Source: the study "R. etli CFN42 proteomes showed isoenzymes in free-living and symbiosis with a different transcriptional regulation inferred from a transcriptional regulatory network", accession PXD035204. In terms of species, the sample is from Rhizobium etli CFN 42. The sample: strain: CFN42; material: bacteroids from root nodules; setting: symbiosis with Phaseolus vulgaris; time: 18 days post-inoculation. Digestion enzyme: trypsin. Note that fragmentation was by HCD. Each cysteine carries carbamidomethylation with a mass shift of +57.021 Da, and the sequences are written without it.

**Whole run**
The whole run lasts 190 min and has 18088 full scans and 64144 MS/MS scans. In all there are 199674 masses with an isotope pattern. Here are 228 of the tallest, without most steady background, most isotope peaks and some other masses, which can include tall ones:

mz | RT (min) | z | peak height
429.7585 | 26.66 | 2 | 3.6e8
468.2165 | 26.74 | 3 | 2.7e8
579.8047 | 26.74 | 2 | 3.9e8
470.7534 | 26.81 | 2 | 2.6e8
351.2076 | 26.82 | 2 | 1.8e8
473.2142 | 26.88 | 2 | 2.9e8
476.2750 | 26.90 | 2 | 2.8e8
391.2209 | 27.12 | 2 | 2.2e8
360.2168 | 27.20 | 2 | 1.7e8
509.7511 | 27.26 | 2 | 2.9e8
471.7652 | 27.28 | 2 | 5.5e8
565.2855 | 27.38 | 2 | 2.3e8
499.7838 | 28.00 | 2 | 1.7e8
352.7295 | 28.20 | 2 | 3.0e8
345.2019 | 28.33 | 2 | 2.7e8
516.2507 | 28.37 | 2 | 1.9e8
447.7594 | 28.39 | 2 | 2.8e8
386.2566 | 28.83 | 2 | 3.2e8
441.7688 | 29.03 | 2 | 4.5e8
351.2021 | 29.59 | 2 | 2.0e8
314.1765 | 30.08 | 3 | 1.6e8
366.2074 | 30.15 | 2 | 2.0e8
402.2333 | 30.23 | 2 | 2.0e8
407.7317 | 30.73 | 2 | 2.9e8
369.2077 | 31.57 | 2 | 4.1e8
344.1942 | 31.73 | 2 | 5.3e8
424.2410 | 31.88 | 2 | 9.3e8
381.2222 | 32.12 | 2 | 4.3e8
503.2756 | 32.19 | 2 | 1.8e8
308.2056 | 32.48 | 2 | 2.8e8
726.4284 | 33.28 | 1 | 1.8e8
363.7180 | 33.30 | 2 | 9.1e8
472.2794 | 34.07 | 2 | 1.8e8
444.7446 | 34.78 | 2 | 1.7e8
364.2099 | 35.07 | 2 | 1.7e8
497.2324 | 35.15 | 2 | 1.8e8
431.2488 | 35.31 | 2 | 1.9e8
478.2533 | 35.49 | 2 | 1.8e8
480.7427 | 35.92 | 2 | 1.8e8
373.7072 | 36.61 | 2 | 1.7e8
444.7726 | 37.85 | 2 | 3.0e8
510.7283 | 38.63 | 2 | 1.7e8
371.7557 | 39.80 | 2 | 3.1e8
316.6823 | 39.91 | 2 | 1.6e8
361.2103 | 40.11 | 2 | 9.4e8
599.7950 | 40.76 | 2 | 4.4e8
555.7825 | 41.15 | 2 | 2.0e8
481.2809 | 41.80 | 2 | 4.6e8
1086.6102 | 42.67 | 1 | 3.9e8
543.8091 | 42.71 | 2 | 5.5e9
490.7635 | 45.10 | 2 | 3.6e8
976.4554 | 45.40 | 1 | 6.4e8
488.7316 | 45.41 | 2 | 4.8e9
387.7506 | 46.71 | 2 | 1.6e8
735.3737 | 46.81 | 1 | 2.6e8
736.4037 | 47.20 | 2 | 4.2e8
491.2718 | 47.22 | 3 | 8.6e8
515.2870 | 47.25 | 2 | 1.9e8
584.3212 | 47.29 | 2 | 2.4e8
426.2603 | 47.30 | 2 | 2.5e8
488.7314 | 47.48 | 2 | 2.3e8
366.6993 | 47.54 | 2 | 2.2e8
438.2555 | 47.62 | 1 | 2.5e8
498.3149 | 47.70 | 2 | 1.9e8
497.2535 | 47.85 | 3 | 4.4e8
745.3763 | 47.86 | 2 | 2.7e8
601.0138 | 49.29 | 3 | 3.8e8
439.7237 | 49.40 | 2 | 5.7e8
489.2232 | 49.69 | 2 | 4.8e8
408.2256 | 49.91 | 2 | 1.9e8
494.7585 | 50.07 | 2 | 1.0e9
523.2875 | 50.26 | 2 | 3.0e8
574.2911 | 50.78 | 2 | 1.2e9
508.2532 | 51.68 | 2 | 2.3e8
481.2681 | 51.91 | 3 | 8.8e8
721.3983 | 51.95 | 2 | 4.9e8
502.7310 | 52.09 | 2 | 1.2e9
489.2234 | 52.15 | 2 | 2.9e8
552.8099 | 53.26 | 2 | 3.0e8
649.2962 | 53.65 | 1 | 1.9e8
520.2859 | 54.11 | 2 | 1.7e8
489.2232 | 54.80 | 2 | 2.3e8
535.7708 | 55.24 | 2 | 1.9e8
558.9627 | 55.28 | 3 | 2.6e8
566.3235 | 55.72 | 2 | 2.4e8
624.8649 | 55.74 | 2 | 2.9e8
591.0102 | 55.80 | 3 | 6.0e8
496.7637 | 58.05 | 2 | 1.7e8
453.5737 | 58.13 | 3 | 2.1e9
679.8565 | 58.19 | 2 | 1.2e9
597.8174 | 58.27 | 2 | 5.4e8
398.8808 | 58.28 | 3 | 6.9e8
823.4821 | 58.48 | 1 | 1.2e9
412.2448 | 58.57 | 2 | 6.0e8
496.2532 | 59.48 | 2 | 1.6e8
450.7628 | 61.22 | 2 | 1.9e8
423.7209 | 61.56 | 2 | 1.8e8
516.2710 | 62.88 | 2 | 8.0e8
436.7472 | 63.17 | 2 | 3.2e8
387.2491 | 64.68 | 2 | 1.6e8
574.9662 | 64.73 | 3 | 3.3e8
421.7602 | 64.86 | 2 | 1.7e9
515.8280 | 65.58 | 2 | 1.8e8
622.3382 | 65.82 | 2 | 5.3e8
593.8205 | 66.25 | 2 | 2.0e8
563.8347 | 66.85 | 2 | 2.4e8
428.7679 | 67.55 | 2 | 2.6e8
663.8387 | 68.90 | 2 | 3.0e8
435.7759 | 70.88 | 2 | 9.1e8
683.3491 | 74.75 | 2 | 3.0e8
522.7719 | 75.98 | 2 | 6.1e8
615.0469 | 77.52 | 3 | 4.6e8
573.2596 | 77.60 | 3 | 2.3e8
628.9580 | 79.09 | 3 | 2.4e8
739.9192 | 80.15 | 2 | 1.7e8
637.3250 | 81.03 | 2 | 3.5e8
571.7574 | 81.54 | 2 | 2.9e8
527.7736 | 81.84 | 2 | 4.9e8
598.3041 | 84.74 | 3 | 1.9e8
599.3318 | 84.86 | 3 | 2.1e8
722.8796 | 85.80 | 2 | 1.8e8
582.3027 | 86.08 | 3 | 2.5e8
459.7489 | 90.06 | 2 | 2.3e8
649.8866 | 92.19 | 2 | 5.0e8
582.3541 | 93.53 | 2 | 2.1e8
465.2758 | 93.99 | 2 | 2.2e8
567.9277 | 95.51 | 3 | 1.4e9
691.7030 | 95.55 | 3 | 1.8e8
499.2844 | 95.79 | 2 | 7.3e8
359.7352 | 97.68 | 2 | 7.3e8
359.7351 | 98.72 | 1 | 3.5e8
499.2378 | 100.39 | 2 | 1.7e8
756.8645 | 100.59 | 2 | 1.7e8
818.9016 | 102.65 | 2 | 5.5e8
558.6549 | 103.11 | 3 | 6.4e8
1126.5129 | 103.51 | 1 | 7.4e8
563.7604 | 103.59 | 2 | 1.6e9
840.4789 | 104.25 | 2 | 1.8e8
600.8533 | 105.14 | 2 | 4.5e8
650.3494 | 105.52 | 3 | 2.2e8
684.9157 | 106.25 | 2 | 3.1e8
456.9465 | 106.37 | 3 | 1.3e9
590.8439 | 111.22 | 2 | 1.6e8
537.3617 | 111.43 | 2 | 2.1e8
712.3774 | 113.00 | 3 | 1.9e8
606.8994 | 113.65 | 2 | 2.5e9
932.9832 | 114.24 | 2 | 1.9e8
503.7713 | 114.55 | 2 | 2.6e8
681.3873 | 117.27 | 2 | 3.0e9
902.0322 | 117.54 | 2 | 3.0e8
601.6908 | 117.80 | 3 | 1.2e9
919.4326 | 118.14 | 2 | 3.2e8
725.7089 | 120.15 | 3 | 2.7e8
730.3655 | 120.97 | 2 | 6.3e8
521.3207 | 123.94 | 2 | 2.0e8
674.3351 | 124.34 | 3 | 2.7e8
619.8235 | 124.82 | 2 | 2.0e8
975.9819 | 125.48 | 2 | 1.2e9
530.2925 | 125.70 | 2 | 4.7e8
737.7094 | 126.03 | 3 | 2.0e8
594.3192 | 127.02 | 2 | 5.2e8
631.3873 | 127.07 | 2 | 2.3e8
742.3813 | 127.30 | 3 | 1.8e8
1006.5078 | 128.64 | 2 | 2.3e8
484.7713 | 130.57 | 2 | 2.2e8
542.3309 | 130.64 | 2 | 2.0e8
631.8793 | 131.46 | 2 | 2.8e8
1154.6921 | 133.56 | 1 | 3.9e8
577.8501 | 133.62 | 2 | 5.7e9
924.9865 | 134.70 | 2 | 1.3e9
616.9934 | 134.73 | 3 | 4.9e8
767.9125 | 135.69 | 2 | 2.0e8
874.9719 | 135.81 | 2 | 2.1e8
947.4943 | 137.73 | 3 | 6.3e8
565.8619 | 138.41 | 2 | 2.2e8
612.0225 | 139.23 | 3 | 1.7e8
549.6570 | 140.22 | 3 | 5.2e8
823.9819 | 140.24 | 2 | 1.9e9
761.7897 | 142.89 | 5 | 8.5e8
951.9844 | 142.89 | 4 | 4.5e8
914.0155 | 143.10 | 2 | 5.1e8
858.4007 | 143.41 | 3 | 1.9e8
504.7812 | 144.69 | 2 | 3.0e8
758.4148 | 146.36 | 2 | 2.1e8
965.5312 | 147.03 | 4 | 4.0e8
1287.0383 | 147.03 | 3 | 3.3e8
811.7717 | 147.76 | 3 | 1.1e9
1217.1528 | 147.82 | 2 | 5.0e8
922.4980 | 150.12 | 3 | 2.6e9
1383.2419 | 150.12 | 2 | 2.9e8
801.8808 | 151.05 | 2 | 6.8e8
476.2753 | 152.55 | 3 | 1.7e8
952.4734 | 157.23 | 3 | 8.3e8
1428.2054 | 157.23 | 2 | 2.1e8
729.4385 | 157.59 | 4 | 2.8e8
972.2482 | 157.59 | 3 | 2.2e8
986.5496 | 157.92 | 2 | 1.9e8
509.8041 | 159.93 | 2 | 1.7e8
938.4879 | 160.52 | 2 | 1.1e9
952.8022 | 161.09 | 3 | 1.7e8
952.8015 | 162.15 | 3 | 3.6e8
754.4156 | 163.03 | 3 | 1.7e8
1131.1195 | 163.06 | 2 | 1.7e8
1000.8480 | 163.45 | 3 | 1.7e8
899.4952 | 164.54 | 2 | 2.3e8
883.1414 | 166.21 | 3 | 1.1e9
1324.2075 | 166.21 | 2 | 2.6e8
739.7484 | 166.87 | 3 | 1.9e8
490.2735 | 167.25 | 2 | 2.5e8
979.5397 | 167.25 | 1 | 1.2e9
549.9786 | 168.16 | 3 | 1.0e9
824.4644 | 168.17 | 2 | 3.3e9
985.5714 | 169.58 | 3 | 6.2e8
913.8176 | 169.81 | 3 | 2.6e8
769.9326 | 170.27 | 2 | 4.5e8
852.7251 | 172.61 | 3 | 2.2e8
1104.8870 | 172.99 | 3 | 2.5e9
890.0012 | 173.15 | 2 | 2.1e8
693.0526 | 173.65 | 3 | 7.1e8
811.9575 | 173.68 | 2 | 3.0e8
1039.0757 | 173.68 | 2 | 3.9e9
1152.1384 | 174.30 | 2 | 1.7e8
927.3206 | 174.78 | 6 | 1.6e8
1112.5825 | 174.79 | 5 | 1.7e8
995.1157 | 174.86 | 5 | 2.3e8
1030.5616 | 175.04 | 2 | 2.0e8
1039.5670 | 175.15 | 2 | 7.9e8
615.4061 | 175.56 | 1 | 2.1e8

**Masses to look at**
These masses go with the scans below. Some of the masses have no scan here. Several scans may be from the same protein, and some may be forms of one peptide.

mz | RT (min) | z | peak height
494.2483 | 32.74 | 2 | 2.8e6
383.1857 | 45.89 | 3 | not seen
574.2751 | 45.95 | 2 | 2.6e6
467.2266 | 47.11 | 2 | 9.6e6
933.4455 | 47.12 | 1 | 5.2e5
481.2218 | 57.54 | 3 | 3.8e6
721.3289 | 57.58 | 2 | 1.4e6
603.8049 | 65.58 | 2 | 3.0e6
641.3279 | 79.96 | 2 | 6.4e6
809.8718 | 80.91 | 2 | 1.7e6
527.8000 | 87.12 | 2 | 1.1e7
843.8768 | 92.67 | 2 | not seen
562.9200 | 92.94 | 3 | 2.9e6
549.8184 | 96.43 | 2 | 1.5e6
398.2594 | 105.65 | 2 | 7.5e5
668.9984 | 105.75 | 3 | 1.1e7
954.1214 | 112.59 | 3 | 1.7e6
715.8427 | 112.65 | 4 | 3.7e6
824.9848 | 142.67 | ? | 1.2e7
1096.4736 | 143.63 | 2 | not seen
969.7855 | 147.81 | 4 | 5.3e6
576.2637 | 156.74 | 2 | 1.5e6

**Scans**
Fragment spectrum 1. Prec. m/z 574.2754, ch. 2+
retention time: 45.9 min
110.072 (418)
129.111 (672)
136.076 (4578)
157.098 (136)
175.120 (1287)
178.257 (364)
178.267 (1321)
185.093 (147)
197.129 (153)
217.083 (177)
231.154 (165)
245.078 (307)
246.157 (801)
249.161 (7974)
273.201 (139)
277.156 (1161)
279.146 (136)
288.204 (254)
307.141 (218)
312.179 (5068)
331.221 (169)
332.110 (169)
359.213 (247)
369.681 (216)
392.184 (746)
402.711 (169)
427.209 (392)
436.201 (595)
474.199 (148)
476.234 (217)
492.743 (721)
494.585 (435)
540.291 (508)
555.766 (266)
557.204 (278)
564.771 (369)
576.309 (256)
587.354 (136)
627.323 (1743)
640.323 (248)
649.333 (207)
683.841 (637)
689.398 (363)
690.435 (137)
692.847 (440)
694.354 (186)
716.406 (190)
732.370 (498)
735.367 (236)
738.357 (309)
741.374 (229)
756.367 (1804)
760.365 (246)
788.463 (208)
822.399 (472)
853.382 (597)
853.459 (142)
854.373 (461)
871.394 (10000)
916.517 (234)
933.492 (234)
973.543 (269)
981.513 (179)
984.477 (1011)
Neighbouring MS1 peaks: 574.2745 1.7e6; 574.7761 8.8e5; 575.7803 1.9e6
Call: YIDESLDHR
ID confidence: 99%
Source protein: 6-carboxy-5,6,7,8-tetrahydropterin synthase (exsC, Q2K3W9)
Annotated peaks: y1 = 175.120, y2 = 312.179, y3 = 427.209, y4 = 540.291, y5 = 627.323, y6 = 756.367, y7 = 871.394, y7 2+ = 436.201, y8 = 984.477, y8 2+ = 492.743, b2 = 277.156, b3 = 392.184, y6-H2O = 738.357, y6-H2O 2+ = 369.681, y7-H2O = 853.382, y7-NH3 = 854.373, a2 = 249.161, int. ES = 217.083, int. DE = 245.078, int. DES = 332.110, Imm-H = 110.072, Imm-Y = 136.076

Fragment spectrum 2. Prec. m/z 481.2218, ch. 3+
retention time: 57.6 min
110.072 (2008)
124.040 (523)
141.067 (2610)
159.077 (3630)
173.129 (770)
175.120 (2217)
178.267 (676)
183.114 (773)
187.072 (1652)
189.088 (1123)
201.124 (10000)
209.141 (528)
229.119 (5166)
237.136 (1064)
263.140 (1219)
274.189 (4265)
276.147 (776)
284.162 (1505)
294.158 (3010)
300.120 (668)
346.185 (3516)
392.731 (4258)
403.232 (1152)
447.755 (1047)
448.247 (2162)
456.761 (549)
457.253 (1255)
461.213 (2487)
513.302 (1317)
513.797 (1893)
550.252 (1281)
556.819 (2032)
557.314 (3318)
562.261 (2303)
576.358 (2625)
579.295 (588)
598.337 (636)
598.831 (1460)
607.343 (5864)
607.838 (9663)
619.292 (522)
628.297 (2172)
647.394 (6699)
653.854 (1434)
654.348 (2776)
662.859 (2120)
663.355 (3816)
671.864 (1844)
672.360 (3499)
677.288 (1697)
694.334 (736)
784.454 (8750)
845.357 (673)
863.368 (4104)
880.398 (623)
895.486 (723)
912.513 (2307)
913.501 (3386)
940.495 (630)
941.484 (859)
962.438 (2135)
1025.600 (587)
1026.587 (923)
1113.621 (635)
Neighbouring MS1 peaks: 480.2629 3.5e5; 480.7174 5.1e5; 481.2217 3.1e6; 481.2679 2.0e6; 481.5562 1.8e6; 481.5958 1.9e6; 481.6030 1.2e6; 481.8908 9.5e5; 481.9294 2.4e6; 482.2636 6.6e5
Call: GEGVHVWDTDGNR
ID confidence: 99%
Source protein: ornithine aminotransferase (rocD, Q2K3I7)
Annotated peaks: y1 = 175.120, y3 = 346.185, y4 = 461.213, y5 = 562.261, y6 = 677.288, y7 = 863.368, y8 = 962.438, y9 2+ = 550.252, y11 2+ = 628.297, b2 = 187.072, b6 = 579.295, b8 = 880.398, y7-H2O = 845.357, y11-H2O 2+ = 619.292, a2 = 159.077, int. GVH = 294.158, Imm-H = 110.072

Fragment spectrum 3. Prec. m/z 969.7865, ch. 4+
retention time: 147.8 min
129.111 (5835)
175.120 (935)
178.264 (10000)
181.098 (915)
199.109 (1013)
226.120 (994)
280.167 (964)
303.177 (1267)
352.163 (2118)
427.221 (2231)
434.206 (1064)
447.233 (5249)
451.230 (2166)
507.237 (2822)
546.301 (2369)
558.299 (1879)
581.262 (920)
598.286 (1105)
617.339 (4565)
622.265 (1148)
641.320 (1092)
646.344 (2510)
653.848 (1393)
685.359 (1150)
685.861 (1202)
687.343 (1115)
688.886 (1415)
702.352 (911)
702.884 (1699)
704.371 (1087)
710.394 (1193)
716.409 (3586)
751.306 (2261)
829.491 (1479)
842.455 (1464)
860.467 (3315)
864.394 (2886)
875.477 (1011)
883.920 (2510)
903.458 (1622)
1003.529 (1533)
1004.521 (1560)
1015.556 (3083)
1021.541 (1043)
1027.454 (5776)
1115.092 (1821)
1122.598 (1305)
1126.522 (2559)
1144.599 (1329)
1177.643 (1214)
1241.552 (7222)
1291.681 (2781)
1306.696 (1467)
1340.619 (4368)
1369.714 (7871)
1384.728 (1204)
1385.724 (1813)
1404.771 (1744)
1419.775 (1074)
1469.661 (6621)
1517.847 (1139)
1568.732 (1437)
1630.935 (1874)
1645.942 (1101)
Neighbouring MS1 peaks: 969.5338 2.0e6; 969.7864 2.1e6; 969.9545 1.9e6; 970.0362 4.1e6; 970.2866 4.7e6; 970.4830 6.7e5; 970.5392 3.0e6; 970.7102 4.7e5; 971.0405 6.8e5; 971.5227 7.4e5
Call: no reliable match

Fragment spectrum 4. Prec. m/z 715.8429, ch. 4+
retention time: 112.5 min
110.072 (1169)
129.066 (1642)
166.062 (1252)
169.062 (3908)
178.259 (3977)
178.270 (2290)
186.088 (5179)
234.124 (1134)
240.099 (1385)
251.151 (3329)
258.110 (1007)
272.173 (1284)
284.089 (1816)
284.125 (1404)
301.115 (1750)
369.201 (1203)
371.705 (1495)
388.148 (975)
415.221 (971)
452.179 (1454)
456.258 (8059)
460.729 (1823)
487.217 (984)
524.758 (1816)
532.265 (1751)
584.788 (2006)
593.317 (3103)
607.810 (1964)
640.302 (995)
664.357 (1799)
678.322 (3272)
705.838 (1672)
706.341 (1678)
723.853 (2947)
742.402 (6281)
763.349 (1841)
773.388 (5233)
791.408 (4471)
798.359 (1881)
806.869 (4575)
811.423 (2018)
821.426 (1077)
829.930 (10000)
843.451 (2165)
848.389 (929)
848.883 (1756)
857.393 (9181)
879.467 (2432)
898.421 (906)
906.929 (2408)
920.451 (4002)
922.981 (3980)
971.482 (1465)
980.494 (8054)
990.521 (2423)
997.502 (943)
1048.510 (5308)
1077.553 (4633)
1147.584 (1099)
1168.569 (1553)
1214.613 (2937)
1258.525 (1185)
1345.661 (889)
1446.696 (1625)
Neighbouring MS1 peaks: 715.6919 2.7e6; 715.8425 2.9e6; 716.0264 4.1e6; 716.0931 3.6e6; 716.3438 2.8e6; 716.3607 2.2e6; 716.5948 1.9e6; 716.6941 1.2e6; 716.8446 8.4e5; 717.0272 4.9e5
Call: IHPDGTGLEQVTSDNQGNWFAHPSPR
ID confidence: 99%
Source protein: Periplasmic component of the Tol biopolymer transport system (RHE_CH02370, Q2K7N6)
Annotated peaks: y2 = 272.173, y4 = 456.258, y5 = 593.317, y6 = 664.357, y7 = 811.423, y8 = 997.502, y10 = 1168.569, y10 2+ = 584.788, y12 2+ = 705.838, y13 2+ = 763.349, y14 2+ = 806.869, y15 2+ = 857.393, y16 2+ = 906.929, b2 = 251.151, b7 = 678.322, b8 = 791.408, b9 = 920.451, b9 2+ = 460.729, b10 = 1048.510, b10 2+ = 524.758, b11 = 1147.584, y11-NH3 2+ = 640.302, y14-NH3 2+ = 798.359, y15-H2O 2+ = 848.389, y15-NH3 2+ = 848.883, y16-NH3 2+ = 898.421, int. EQ-H2O = 240.099, int. EQ = 258.110, Imm-H = 110.072, y12 2+ 13C = 706.341
Likely interfering peptide: GQDSVIVTMHSFTPIYHGR/3 at m/z 715.69, with b2 = 186.088, b3 = 301.115, y3 = 369.201, b4 = 388.148, b5 = 487.217, y4 = 532.265, y6 = 742.402, y7 = 843.451, y8 = 990.521, y9 = 1077.553, y10 = 1214.613, y11 = 1345.661, y12 = 1446.696

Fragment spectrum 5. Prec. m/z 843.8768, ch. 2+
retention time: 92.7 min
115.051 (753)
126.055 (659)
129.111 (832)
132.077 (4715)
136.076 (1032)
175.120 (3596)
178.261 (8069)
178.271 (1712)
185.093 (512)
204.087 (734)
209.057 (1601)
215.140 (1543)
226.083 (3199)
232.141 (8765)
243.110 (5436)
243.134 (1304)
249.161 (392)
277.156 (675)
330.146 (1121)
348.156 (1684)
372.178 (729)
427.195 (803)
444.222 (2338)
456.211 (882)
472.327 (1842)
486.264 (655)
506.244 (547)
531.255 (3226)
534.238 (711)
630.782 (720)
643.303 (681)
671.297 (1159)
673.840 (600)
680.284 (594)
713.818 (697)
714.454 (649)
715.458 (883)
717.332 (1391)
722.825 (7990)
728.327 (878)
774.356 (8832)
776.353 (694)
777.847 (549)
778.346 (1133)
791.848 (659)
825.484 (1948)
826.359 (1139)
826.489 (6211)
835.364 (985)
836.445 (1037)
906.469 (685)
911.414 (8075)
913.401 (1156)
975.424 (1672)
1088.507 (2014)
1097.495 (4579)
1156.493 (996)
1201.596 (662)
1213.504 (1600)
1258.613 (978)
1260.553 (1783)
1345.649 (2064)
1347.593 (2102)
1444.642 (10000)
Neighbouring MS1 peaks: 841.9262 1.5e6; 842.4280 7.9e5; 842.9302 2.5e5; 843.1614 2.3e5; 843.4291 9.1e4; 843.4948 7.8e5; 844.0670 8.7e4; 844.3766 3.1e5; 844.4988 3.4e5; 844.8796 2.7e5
Call: NQPSYWHGWSPDGR
ID confidence: 99%
Source protein: Periplasmic component of the Tol biopolymer transport system (RHE_CH02370, Q2K7N6)
Annotated peaks: y1 = 175.120, y2 = 232.141, y4 = 444.222, y5 = 531.255, y6 = 717.332, y7 = 774.356, y8 = 911.414, y8 2+ = 456.211, y9 = 1097.495, y10 = 1260.553, y10 2+ = 630.782, y11 = 1347.593, y12 = 1444.642, y12 2+ = 722.825, b2 = 243.110, b4 = 427.195, b7 = 913.401, b9 = 1156.493, y12-H2O 2+ = 713.818, y13-H2O 2+ = 777.847, y13-NH3 2+ = 778.346, b2-NH3 = 226.083, prec-NH3 2+ = 835.364, int. PS = 185.093, int. PSY-H2O = 330.146, int. PSY = 348.156, int. PSYW = 534.238, int. PSYWH = 671.297, Imm-Y = 136.076

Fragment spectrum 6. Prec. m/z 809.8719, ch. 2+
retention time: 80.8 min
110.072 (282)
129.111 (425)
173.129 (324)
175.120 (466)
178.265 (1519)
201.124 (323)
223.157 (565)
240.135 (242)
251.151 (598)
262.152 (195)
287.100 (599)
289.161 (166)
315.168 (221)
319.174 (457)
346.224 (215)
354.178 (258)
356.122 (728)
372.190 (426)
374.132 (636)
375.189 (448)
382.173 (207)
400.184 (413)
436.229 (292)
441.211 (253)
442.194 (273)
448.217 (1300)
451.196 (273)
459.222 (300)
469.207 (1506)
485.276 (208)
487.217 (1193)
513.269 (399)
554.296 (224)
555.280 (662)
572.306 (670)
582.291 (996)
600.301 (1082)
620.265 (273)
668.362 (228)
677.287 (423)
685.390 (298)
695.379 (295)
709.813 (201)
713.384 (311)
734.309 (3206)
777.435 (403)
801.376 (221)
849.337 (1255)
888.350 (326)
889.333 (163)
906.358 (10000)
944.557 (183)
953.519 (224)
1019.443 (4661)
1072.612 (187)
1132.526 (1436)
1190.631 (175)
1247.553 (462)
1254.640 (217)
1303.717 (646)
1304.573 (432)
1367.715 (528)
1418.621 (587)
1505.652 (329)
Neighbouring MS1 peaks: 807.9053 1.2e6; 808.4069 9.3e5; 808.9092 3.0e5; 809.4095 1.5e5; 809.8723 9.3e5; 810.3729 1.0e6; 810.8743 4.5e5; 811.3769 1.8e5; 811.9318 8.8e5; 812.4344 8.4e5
Call: LSGGGDLLGDGGGDEGSR
ID confidence: 99%
Source protein: Probable peptide ABC transporter, permease protein (RHE_CH00176, Q2KDT5)
Annotated peaks: y1 = 175.120, y2 = 262.152, y3 = 319.174, y4 = 448.217, y6 = 620.265, y7 = 677.287, y8 = 734.309, y9 = 849.337, y10 = 906.358, y11 = 1019.443, y12 = 1132.526, y13 = 1247.553, y14 = 1304.573, y16 = 1418.621, y16 2+ = 709.813, y17 = 1505.652, b2 = 201.124, b4 = 315.168, b5 = 372.190, b6 = 487.217, b7 = 600.301, b8 = 713.384, y10-H2O = 888.350, y10-NH3 = 889.333, b3-H2O = 240.135, b5-H2O = 354.178, b6-H2O = 469.207, b7-H2O = 582.291, b8-H2O = 695.379, a2 = 173.129, a6 = 459.222, a7 = 572.306, a8 = 685.390, int. GGGD = 287.100

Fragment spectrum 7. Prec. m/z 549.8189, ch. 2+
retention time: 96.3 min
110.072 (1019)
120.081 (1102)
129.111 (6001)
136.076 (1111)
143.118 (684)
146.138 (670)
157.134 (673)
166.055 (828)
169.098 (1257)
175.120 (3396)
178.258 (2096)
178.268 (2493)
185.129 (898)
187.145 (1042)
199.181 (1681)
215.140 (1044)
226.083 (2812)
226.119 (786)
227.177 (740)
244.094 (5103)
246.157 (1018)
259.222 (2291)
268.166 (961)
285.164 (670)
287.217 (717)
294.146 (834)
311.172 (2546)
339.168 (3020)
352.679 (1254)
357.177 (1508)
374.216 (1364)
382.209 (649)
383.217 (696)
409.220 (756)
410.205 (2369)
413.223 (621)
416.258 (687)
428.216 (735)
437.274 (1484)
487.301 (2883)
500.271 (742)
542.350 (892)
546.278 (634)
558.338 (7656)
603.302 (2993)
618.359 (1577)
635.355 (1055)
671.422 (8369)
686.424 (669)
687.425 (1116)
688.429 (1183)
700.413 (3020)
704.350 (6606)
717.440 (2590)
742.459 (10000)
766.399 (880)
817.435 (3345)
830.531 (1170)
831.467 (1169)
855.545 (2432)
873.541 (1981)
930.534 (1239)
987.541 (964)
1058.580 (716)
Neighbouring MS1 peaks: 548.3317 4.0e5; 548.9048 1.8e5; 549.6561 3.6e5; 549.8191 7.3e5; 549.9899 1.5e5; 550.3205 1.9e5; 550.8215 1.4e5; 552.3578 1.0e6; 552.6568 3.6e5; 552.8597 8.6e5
Call: ENIALALQAR
ID confidence: 99%
Source protein: Probable sugar ABC transporter, ATP-binding protein (RHE_CH02086, Q2K8G6)
Annotated peaks: y1 = 175.120, y2 = 246.157, y3 = 374.216, y4 = 487.301, y5 = 558.338, y6 = 671.422, y7 = 742.459, y8 = 855.545, b2 = 244.094, b3 = 357.177, b4 = 428.216, b2-H2O = 226.083, b3-H2O = 339.168, b4-H2O = 410.205, int. IA-CO = 157.134, int. IA = 185.129

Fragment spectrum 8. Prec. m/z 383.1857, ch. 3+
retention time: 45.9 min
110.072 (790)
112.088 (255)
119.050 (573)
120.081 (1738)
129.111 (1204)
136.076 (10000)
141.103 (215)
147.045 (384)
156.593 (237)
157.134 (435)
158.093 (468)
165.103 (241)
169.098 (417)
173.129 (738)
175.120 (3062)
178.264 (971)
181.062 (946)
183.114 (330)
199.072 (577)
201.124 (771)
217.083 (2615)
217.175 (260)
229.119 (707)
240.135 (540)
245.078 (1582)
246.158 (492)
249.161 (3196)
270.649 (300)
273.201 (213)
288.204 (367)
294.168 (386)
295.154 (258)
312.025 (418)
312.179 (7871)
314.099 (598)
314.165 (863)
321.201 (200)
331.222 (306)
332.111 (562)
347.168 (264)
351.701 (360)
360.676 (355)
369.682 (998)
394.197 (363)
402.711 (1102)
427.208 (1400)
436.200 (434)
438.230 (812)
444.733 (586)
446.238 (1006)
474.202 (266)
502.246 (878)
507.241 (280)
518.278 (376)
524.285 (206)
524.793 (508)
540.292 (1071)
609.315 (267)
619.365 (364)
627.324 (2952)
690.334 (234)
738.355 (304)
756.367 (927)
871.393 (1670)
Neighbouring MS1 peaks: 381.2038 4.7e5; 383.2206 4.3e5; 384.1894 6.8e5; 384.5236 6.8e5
The same neutral mass as scan 1, at another charge and at about the same time. Recurring here: that scan's y1, y2, y3, y4, y5, y6, y7 and y7 2+.
Call: YIDESLDHR
ID confidence: 99%
Source protein: 6-carboxy-5,6,7,8-tetrahydropterin synthase (exsC, Q2K3W9)
Annotated peaks: y1 = 175.120, y2 = 312.179, y2 2+ = 156.593, y3 = 427.208, y4 = 540.292, y4 2+ = 270.649, y5 = 627.324, y5 2+ = 314.165, y6 = 756.367, y7 = 871.393, y7 2+ = 436.200, y1-NH3 = 158.093, y2-H2O = 294.168, y2-NH3 = 295.154, y5-H2O = 609.315, y6-H2O = 738.355, y6-H2O 2+ = 369.682, a2 = 249.161, int. SL-CO = 173.129, int. SL-H2O = 183.114, int. ES-H2O = 199.072, int. SL = 201.124, int. ES = 217.083, int. ID = 229.119, int. DE = 245.078, int. DES-H2O = 314.099, int. DES = 332.111, Imm-H = 110.072, Imm-R-NH3 = 112.088, Imm-Y = 136.076

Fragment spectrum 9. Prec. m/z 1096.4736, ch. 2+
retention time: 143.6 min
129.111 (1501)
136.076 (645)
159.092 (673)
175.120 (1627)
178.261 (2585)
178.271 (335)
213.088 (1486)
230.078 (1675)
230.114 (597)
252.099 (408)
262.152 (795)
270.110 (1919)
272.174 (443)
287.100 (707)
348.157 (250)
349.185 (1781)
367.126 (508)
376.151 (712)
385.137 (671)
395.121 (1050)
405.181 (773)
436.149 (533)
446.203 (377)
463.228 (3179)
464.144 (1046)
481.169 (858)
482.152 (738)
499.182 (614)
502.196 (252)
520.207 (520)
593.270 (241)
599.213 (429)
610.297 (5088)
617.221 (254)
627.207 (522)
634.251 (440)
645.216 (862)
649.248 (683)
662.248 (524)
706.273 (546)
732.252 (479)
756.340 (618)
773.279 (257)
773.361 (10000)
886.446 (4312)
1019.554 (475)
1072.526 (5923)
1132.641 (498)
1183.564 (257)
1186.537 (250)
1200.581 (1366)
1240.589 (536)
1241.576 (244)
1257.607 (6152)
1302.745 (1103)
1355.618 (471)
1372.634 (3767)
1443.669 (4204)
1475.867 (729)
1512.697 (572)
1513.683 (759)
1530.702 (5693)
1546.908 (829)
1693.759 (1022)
Call: NDGPDYSADGQWIYFNSSR
ID confidence: 99%
Source protein: Periplasmic component of the Tol biopolymer transport system (RHE_CH02370, Q2K7N6)
Annotated peaks: y1 = 175.120, y2 = 262.152, y3 = 349.185, y4 = 463.228, y5 = 610.297, y6 = 773.361, y7 = 886.446, y8 = 1072.526, y9 = 1200.581, y10 = 1257.607, y11 = 1372.634, y12 = 1443.669, y13 = 1530.702, y14 = 1693.759, b2 = 230.078, b3 = 287.100, b5 = 499.182, b6 = 662.248, y4-NH3 = 446.203, y5-NH3 = 593.270, y6-NH3 = 756.340, y9-NH3 = 1183.564, y10-NH3 = 1240.589, y11-NH3 = 1355.618, y13-H2O = 1512.697, y13-NH3 = 1513.683, b4-NH3 = 367.126, b5-H2O = 481.169, b5-NH3 = 482.152, b6-NH3 = 645.216, b7-NH3 = 732.252, a6 = 634.251, int. PD = 213.088, int. DGP = 270.110, int. PDY = 376.151, int. DGPD = 385.137, int. PDYSAD = 649.248, Imm-Y = 136.076, Imm-W = 159.092

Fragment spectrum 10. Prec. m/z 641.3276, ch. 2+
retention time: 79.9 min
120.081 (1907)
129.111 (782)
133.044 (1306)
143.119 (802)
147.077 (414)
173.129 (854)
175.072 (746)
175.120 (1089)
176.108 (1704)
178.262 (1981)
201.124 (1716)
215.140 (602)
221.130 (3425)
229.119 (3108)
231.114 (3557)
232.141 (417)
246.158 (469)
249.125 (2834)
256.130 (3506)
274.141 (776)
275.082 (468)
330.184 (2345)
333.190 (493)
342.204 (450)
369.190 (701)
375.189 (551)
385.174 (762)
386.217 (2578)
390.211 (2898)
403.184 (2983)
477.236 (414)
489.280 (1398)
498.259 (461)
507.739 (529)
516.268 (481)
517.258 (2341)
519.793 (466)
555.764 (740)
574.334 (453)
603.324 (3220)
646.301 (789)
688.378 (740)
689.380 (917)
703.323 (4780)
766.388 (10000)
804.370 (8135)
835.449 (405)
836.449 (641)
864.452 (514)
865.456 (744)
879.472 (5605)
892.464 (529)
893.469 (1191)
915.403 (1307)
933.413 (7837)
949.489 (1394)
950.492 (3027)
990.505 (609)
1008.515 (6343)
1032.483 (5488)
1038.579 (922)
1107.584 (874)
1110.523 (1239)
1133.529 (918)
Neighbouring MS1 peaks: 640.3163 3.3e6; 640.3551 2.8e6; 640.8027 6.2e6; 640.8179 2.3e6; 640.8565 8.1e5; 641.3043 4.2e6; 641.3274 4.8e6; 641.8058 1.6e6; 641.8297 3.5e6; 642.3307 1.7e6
Call: SSVEIYNVGTGR
ID confidence: 99%
Source protein: Periplasmic component of the Tol biopolymer transport system (RHE_CH02370, Q2K7N6)
Annotated peaks: y1 = 175.120, y2 = 232.141, y3 = 333.190, y4 = 390.211, y5 = 489.280, y6 = 603.324, y7 = 766.388, y8 = 879.472, y9 = 1008.515, y10 = 1107.584, b2 = 175.072, b3 = 274.141, b4 = 403.184, b5 = 516.268, y9-H2O = 990.505, b3-H2O = 256.130, b4-H2O = 385.174, b5-H2O = 498.259, a2 = 147.077, a4 = 375.189, int. VE-CO = 201.124, int. VE = 229.119, int. VEI = 342.204
Likely interfering peptide: FTVETGEMPNR/2 at m/z 640.80, with b2 = 249.125, y3 = 386.217, b4 = 477.236, y4 = 517.258, y5 = 646.301, y6 = 703.323, y7 = 804.370, y8 = 933.413, y9 = 1032.483, y10 = 1133.529

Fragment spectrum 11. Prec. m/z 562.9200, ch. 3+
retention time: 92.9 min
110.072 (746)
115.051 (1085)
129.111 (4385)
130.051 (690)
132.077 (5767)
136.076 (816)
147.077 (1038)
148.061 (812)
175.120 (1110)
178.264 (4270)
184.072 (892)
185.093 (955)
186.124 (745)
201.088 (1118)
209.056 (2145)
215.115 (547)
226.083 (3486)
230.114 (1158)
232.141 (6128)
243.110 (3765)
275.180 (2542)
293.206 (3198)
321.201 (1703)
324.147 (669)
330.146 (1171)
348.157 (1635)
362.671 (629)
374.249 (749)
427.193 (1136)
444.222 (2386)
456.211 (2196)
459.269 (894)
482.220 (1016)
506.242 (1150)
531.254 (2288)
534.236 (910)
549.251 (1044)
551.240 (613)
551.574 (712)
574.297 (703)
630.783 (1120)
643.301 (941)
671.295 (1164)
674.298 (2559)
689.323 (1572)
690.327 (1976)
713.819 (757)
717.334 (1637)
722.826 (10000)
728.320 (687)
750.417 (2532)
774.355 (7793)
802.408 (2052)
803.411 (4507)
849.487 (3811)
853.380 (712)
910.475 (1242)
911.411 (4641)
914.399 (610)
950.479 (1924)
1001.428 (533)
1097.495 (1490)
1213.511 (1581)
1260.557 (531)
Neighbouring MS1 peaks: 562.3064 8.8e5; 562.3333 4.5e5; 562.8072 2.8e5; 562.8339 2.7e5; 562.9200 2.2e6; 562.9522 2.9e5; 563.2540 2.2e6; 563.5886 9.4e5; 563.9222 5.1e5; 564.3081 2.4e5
Same neutral mass as scan 5, at another charge and at about the same time. Shared peaks include that scan's y6, y7, y8, y8 2+, y9, y10, y10 2+ and y12 2+.
Call: NQPSYWHGWSPDGR
ID confidence: 99%
Source protein: Periplasmic component of the Tol biopolymer transport system (RHE_CH02370, Q2K7N6)
Annotated peaks: y1 = 175.120, y2 = 232.141, y4 = 444.222, y5 = 531.254, y6 = 717.334, y7 = 774.355, y8 = 911.411, y8 2+ = 456.211, y9 = 1097.495, y9 2+ = 549.251, y10 = 1260.557, y10 2+ = 630.783, y11 2+ = 674.298, y12 2+ = 722.826, y12 3+ = 482.220, b2 = 243.110, b4 = 427.193, y3-NH3 = 330.146, y12-H2O 2+ = 713.819, b2-NH3 = 226.083, a2 = 215.115, int. PS = 185.093, int. WH = 324.147, int. PSY = 348.157, int. PSYW = 534.236, int. PSYWH = 671.295, int. PSYWHG = 728.320, Imm-H = 110.072, Imm-Y = 136.076

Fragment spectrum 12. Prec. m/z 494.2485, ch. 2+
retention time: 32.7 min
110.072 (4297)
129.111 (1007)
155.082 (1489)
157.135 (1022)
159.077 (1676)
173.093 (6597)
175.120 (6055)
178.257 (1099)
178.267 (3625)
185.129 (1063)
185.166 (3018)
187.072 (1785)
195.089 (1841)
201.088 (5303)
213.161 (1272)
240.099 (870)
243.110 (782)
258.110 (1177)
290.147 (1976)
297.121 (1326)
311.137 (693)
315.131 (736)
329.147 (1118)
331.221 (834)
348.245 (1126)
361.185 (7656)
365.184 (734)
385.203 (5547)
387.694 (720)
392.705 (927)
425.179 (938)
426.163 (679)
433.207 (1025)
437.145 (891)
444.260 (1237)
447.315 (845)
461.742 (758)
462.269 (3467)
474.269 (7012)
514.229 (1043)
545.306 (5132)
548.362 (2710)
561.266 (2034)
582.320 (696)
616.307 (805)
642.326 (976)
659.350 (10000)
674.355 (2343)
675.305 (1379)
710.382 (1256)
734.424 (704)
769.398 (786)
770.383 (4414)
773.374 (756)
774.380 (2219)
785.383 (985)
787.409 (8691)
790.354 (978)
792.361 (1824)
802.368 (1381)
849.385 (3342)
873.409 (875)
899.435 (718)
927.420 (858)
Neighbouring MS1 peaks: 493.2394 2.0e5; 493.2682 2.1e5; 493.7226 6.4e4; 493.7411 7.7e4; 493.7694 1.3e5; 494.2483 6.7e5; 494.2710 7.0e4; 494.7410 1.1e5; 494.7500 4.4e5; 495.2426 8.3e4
Call: AEQNALADR
ID confidence: 99%
Source protein: Probable sugar ABC transporter, ATP-binding protein (RHE_CH02086, Q2K8G6)
Annotated peaks: y1 = 175.120, y2 = 290.147, y3 = 361.185, y4 = 474.269, y5 = 545.306, y6 = 659.350, y7 = 787.409, b2 = 201.088, b3 = 329.147, b5 = 514.229, y6-NH3 = 642.326, y7-H2O = 769.398, y7-NH3 = 770.383, y7-H2O 2+ = 385.203, b3-H2O = 311.137, b4-H2O = 425.179, b4-NH3 = 426.163, a2 = 173.093, int. AL-CO = 157.135, int. AL = 185.129, int. EQ-H2O = 240.099, int. QN = 243.110, int. EQ = 258.110
Likely interfering peptide: DAQLQEER/2 at m/z 494.74, with b2 = 187.072, b3 = 315.131, y3 = 433.207, y4 = 561.266, y5 = 674.355

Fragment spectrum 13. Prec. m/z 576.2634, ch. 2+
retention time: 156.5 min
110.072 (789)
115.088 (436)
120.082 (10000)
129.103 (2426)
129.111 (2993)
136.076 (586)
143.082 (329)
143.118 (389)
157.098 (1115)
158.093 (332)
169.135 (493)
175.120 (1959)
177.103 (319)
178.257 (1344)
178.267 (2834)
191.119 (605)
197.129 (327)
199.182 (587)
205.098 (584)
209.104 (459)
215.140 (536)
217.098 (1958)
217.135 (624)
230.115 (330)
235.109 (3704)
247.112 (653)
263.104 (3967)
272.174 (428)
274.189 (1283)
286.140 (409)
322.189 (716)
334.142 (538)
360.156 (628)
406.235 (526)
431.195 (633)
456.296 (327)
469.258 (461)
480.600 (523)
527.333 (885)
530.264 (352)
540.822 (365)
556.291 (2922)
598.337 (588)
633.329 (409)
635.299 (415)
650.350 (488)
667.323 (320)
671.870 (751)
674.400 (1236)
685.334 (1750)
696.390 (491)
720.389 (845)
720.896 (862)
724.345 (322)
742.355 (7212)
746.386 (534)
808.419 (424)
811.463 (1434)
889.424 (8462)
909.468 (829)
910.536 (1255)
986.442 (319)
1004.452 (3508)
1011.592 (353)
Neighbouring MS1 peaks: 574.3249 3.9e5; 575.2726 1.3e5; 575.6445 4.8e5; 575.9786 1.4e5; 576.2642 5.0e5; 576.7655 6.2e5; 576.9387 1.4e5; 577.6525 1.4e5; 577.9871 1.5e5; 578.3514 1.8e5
Call: FDFGESFFR
ID confidence: 99%
Source protein: Probable peptide ABC transporter, permease protein (RHE_CH00176, Q2KDT5)
Annotated peaks: y1 = 175.120, y2 = 322.189, y3 = 469.258, y4 = 556.291, y5 = 685.334, y6 = 742.355, y7 = 889.424, y8 = 1004.452, b2 = 263.104, y1-NH3 = 158.093, y5-H2O = 667.323, y6-H2O = 724.345, y8-H2O = 986.442, a2 = 235.109, int. FG-CO = 177.103, int. FG = 205.098, int. FGE = 334.142, Imm-F = 120.082

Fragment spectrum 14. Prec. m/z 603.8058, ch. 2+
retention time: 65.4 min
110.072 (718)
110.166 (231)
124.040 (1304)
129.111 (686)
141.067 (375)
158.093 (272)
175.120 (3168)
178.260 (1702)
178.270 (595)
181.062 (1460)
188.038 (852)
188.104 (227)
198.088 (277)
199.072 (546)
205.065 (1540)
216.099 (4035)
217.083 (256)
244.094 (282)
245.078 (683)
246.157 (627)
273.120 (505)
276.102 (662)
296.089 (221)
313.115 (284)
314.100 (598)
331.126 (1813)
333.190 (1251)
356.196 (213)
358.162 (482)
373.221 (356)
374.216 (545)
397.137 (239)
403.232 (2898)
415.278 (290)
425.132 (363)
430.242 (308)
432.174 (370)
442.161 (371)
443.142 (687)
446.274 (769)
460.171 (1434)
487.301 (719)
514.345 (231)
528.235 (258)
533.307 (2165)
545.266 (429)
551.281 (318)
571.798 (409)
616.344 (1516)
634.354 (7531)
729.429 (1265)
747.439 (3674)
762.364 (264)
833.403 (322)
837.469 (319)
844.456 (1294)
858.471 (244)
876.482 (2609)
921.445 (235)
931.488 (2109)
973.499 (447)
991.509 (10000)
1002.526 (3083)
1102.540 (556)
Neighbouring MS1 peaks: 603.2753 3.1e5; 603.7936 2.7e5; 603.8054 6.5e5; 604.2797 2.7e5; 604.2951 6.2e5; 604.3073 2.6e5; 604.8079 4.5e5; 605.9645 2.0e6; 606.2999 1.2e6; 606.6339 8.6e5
Call: SQDEITSLSAR
ID confidence: 99%
Source protein: Hypothetical conserved protein (RHE_CH00790, Q2KC35)
Annotated peaks: y1 = 175.120, y2 = 246.157, y3 = 333.190, y4 = 446.274, y5 = 533.307, y6 = 634.354, y7 = 747.439, y8 = 876.482, y9 = 991.509, b2 = 216.099, b3 = 331.126, b4 = 460.171, y1-NH3 = 158.093, y6-H2O = 616.344, y7-H2O = 729.429, y8-H2O = 858.471, y9-H2O = 973.499, y10-NH3 = 1102.540, y10-H2O 2+ = 551.281, b2-H2O = 198.088, b2-NH3 = 199.072, b3-H2O = 313.115, b3-NH3 = 314.100, b4-H2O = 442.161, b4-NH3 = 443.142, a2 = 188.104, a4 = 432.174, int. DE-CO = 217.083, int. QD = 244.094, int. DE = 245.078, int. DEI = 358.162
Likely interfering peptide: GM[+15.9949]ASDIEIQAR/2 at m/z 603.79, with b2 = 205.065, b3 = 276.102, y3 = 374.216, y4 = 487.301, y7 = 844.456, y8 = 931.488, y9 = 1002.526

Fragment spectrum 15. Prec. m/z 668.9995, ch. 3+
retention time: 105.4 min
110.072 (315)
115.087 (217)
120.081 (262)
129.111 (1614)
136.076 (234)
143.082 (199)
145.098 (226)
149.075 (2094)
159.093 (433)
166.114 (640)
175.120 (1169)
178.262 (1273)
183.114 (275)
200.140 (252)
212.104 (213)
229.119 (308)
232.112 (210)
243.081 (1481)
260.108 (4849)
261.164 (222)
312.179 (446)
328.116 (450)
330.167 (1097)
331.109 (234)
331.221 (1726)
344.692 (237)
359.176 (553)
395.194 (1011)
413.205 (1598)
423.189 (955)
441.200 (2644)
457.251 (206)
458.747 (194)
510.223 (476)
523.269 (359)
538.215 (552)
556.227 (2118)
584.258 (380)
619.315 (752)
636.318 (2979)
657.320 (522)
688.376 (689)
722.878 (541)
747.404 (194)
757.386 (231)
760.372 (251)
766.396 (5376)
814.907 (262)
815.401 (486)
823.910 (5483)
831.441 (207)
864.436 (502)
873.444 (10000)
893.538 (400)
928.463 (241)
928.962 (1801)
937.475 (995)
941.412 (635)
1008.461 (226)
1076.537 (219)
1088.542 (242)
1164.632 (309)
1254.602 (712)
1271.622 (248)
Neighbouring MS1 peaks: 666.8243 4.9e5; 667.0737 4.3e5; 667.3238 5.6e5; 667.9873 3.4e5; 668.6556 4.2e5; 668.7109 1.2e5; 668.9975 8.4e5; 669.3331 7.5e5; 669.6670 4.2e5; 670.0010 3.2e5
Call: none found

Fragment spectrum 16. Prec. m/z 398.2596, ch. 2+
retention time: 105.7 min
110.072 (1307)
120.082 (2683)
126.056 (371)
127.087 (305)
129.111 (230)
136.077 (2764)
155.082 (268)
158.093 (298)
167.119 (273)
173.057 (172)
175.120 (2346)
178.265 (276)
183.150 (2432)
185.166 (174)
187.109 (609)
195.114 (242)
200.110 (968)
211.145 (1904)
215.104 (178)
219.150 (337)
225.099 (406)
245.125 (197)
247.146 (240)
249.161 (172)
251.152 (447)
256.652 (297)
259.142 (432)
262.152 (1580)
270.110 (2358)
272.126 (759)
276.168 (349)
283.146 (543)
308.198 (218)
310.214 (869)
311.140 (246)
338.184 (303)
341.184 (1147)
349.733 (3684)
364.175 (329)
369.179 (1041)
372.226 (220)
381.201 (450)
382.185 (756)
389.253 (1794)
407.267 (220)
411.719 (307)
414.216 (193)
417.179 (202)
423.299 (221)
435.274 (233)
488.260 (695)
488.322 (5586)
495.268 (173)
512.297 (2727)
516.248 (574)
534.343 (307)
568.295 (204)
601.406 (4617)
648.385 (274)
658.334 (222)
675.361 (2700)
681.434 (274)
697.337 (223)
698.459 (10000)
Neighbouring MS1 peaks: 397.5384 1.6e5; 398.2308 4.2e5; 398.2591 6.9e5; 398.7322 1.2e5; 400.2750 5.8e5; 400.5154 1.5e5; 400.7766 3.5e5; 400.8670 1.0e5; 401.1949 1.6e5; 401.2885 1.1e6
Call: PPLVITR
ID confidence: 99%
Source protein: ornithine aminotransferase (rocD, Q2K3I7)
Annotated peaks: y1 = 175.120, y2 = 276.168, y3 = 389.253, y4 = 488.322, y5 = 601.406, y6 = 698.459, y6 2+ = 349.733, b2 = 195.114, b3 = 308.198, b4 = 407.267, y1-NH3 = 158.093, y2-NH3 = 259.142, y3-NH3 = 372.226, y6-NH3 = 681.434, a2 = 167.119, int. PL-CO = 183.150, int. PL = 211.145, int. PLV = 310.214, int. PLVI = 423.299

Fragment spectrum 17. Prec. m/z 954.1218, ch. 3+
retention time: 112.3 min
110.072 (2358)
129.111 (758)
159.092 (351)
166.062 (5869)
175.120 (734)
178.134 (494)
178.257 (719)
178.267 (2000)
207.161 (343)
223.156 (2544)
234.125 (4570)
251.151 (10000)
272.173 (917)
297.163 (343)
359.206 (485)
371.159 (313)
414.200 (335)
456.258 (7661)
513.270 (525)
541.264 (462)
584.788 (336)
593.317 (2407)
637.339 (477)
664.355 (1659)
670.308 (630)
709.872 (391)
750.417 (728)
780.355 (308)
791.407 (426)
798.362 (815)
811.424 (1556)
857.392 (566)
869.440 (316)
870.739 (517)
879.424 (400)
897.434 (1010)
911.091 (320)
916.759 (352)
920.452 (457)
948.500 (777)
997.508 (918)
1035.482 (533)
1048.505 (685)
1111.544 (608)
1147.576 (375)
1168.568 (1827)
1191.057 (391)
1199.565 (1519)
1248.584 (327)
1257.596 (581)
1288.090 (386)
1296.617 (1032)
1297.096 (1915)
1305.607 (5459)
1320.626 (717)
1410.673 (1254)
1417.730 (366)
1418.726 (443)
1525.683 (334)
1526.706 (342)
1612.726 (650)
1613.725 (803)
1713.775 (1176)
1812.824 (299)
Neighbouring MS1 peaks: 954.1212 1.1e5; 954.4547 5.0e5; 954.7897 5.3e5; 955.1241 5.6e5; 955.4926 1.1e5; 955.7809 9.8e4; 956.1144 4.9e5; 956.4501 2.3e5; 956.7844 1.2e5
The same neutral mass as scan 4, at another charge and at about the same time. The peaks in common include that scan's y4, y5, y6, y7, y8, y10, y10 2+ and y15 2+.
Call: IHPDGTGLEQVTSDNQGNWFAHPSPR
ID confidence: 99%
Source protein: Periplasmic component of the Tol biopolymer transport system (RHE_CH02370, Q2K7N6)
Annotated peaks: y1 = 175.120, y2 = 272.173, y3 = 359.206, y4 = 456.258, y5 = 593.317, y5 2+ = 297.163, y6 = 664.355, y7 = 811.424, y8 = 997.508, y9 = 1111.544, y10 = 1168.568, y10 2+ = 584.788, y11 = 1296.617, y12 = 1410.673, y14 = 1612.726, y15 = 1713.775, y15 2+ = 857.392, y18 2+ = 1035.482, y22 2+ = 1199.565, y24 2+ = 1305.607, y24 3+ = 870.739, b2 = 251.151, b8 = 791.407, b9 = 920.452, b10 = 1048.505, b11 = 1147.576, y14-NH3 2+ = 798.362, y22-NH3 2+ = 1191.057, y24-NH3 2+ = 1297.096, a2 = 223.156, int. PDGT = 371.159, int. PDGTGL = 541.264, Imm-H = 110.072, Imm-W = 159.092, y14 13C = 1613.725

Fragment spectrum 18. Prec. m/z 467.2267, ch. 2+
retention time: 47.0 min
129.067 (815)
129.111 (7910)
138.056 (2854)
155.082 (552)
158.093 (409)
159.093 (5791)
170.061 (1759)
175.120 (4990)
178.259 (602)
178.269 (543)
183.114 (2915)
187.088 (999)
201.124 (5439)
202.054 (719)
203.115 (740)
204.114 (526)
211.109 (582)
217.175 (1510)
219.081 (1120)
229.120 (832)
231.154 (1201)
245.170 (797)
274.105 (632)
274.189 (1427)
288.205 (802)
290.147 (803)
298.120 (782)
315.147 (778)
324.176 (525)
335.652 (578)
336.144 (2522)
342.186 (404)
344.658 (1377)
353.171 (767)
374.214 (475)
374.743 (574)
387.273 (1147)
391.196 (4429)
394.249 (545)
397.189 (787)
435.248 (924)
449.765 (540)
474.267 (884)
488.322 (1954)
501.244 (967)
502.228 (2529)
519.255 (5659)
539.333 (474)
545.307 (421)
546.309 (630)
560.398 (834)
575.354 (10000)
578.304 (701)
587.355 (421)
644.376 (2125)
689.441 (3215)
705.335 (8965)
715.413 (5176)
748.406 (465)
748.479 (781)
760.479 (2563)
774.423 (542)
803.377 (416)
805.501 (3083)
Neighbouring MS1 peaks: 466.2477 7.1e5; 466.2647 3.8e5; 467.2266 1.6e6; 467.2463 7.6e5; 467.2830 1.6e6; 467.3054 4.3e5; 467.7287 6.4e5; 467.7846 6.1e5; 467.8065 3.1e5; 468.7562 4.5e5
Call: EVWQTDR
ID confidence: 99%
Source protein: Periplasmic component of the Tol biopolymer transport system (RHE_CH02370, Q2K7N6)
Annotated peaks: y1 = 175.120, y2 = 290.147, y3 = 391.196, y4 = 519.255, y5 = 705.335, y5 2+ = 353.171, b2 = 229.120, y1-NH3 = 158.093, y4-H2O = 501.244, y4-NH3 = 502.228, y5-NH3 2+ = 344.658, b2-H2O = 211.109, b3-H2O = 397.189, a2 = 201.124, Imm-W = 159.093

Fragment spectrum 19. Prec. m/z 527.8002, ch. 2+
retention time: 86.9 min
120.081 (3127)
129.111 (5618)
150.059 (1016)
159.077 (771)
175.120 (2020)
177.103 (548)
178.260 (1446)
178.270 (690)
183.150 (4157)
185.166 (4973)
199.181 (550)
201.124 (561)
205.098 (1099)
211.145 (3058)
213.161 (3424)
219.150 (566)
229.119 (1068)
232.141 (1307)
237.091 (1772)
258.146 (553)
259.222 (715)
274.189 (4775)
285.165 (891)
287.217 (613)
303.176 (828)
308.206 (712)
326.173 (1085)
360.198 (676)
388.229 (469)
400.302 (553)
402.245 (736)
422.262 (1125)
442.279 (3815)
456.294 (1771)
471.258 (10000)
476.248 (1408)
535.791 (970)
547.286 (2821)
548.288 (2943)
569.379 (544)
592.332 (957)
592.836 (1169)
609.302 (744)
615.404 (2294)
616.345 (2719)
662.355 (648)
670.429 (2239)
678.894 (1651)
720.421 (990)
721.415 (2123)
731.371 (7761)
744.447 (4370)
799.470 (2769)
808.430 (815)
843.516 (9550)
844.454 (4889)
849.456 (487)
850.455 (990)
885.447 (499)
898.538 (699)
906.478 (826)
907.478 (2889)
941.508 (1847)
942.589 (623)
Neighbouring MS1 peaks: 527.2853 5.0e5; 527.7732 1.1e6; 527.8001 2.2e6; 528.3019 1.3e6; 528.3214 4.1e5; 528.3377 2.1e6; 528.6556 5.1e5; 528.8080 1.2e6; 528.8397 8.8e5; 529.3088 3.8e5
Call: LPLDGGEVVR
ID confidence: 99%
Source protein: Periplasmic component of the Tol biopolymer transport system (RHE_CH02370, Q2K7N6)
Annotated peaks: y1 = 175.120, y2 = 274.189, y6 = 616.345, y7 = 731.371, y8 = 844.454, y9 = 941.508, y9 2+ = 471.258, b2 = 211.145, a2 = 183.150, int. PLD = 326.173

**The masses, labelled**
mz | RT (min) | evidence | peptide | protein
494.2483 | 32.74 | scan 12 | AEQNALADR | Probable sugar ABC transporter, ATP-binding protein (Q2K8G6)
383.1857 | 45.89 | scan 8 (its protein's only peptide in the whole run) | YIDESLDHR | exsC (rests on one peptide)
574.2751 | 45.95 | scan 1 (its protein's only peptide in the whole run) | YIDESLDHR | exsC (rests on one peptide)
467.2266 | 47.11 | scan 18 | EVWQTDR | Periplasmic component of the Tol biopolymer transport system (Q2K7N6)
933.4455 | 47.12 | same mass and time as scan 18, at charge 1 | EVWQTDR | Periplasmic component of the Tol biopolymer transport system (Q2K7N6)
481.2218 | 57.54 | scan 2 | GEGVHVWDTDGNR | rocD
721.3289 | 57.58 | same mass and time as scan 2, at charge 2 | GEGVHVWDTDGNR | rocD
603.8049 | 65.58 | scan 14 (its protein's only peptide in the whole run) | SQDEITSLSAR | Hypothetical conserved protein (Q2KC35) (rests on one peptide)
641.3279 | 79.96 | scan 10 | SSVEIYNVGTGR | Periplasmic component of the Tol biopolymer transport system (Q2K7N6)
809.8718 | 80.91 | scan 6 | LSGGGDLLGDGGGDEGSR | Probable peptide ABC transporter, permease protein (Q2KDT5)
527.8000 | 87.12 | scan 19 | LPLDGGEVVR | Periplasmic component of the Tol biopolymer transport system (Q2K7N6)
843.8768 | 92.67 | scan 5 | NQPSYWHGWSPDGR | Periplasmic component of the Tol biopolymer transport system (Q2K7N6)
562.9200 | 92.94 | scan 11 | NQPSYWHGWSPDGR | Periplasmic component of the Tol biopolymer transport system (Q2K7N6)
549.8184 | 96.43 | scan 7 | ENIALALQAR | Probable sugar ABC transporter, ATP-binding protein (Q2K8G6)
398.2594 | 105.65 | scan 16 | PPLVITR | rocD
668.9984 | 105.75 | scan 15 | unassigned | -
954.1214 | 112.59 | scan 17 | IHPDGTGLEQVTSDNQGNWFAHPSPR | Periplasmic component of the Tol biopolymer transport system (Q2K7N6)
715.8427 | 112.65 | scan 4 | IHPDGTGLEQVTSDNQGNWFAHPSPR | Periplasmic component of the Tol biopolymer transport system (Q2K7N6)
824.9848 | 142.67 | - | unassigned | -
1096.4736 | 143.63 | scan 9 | NDGPDYSADGQWIYFNSSR | Periplasmic component of the Tol biopolymer transport system (Q2K7N6)
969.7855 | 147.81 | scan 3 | unassigned | -
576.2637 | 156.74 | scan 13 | FDFGESFFR | Probable peptide ABC transporter, permease protein (Q2KDT5)

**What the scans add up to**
- Scans 2 and 16: 2 peptides of ornithine aminotransferase (rocD, Q2K3I7). These scans cover residues 29-41 and 378-384 of its 399 residues.
- Scans 4, 5, 9, 10, 11, 17, 18 and 19: 6 peptides of Periplasmic component of the Tol biopolymer transport system (RHE_CH02370, Q2K7N6). These scans cover residues 3-14, 17-23, 48-57, 108-121, 155-173 and 182-207 of its 275 residues.
- Scans 6 and 13: 2 peptides of Probable peptide ABC transporter, permease protein (RHE_CH00176, Q2KDT5). These scans cover residues 53-70 and 109-117 of its 362 residues.
- Scans 7 and 12: 2 peptides of Probable sugar ABC transporter, ATP-binding protein (RHE_CH02086, Q2K8G6). These scans cover residues 356-365 and 375-383 of its 507 residues.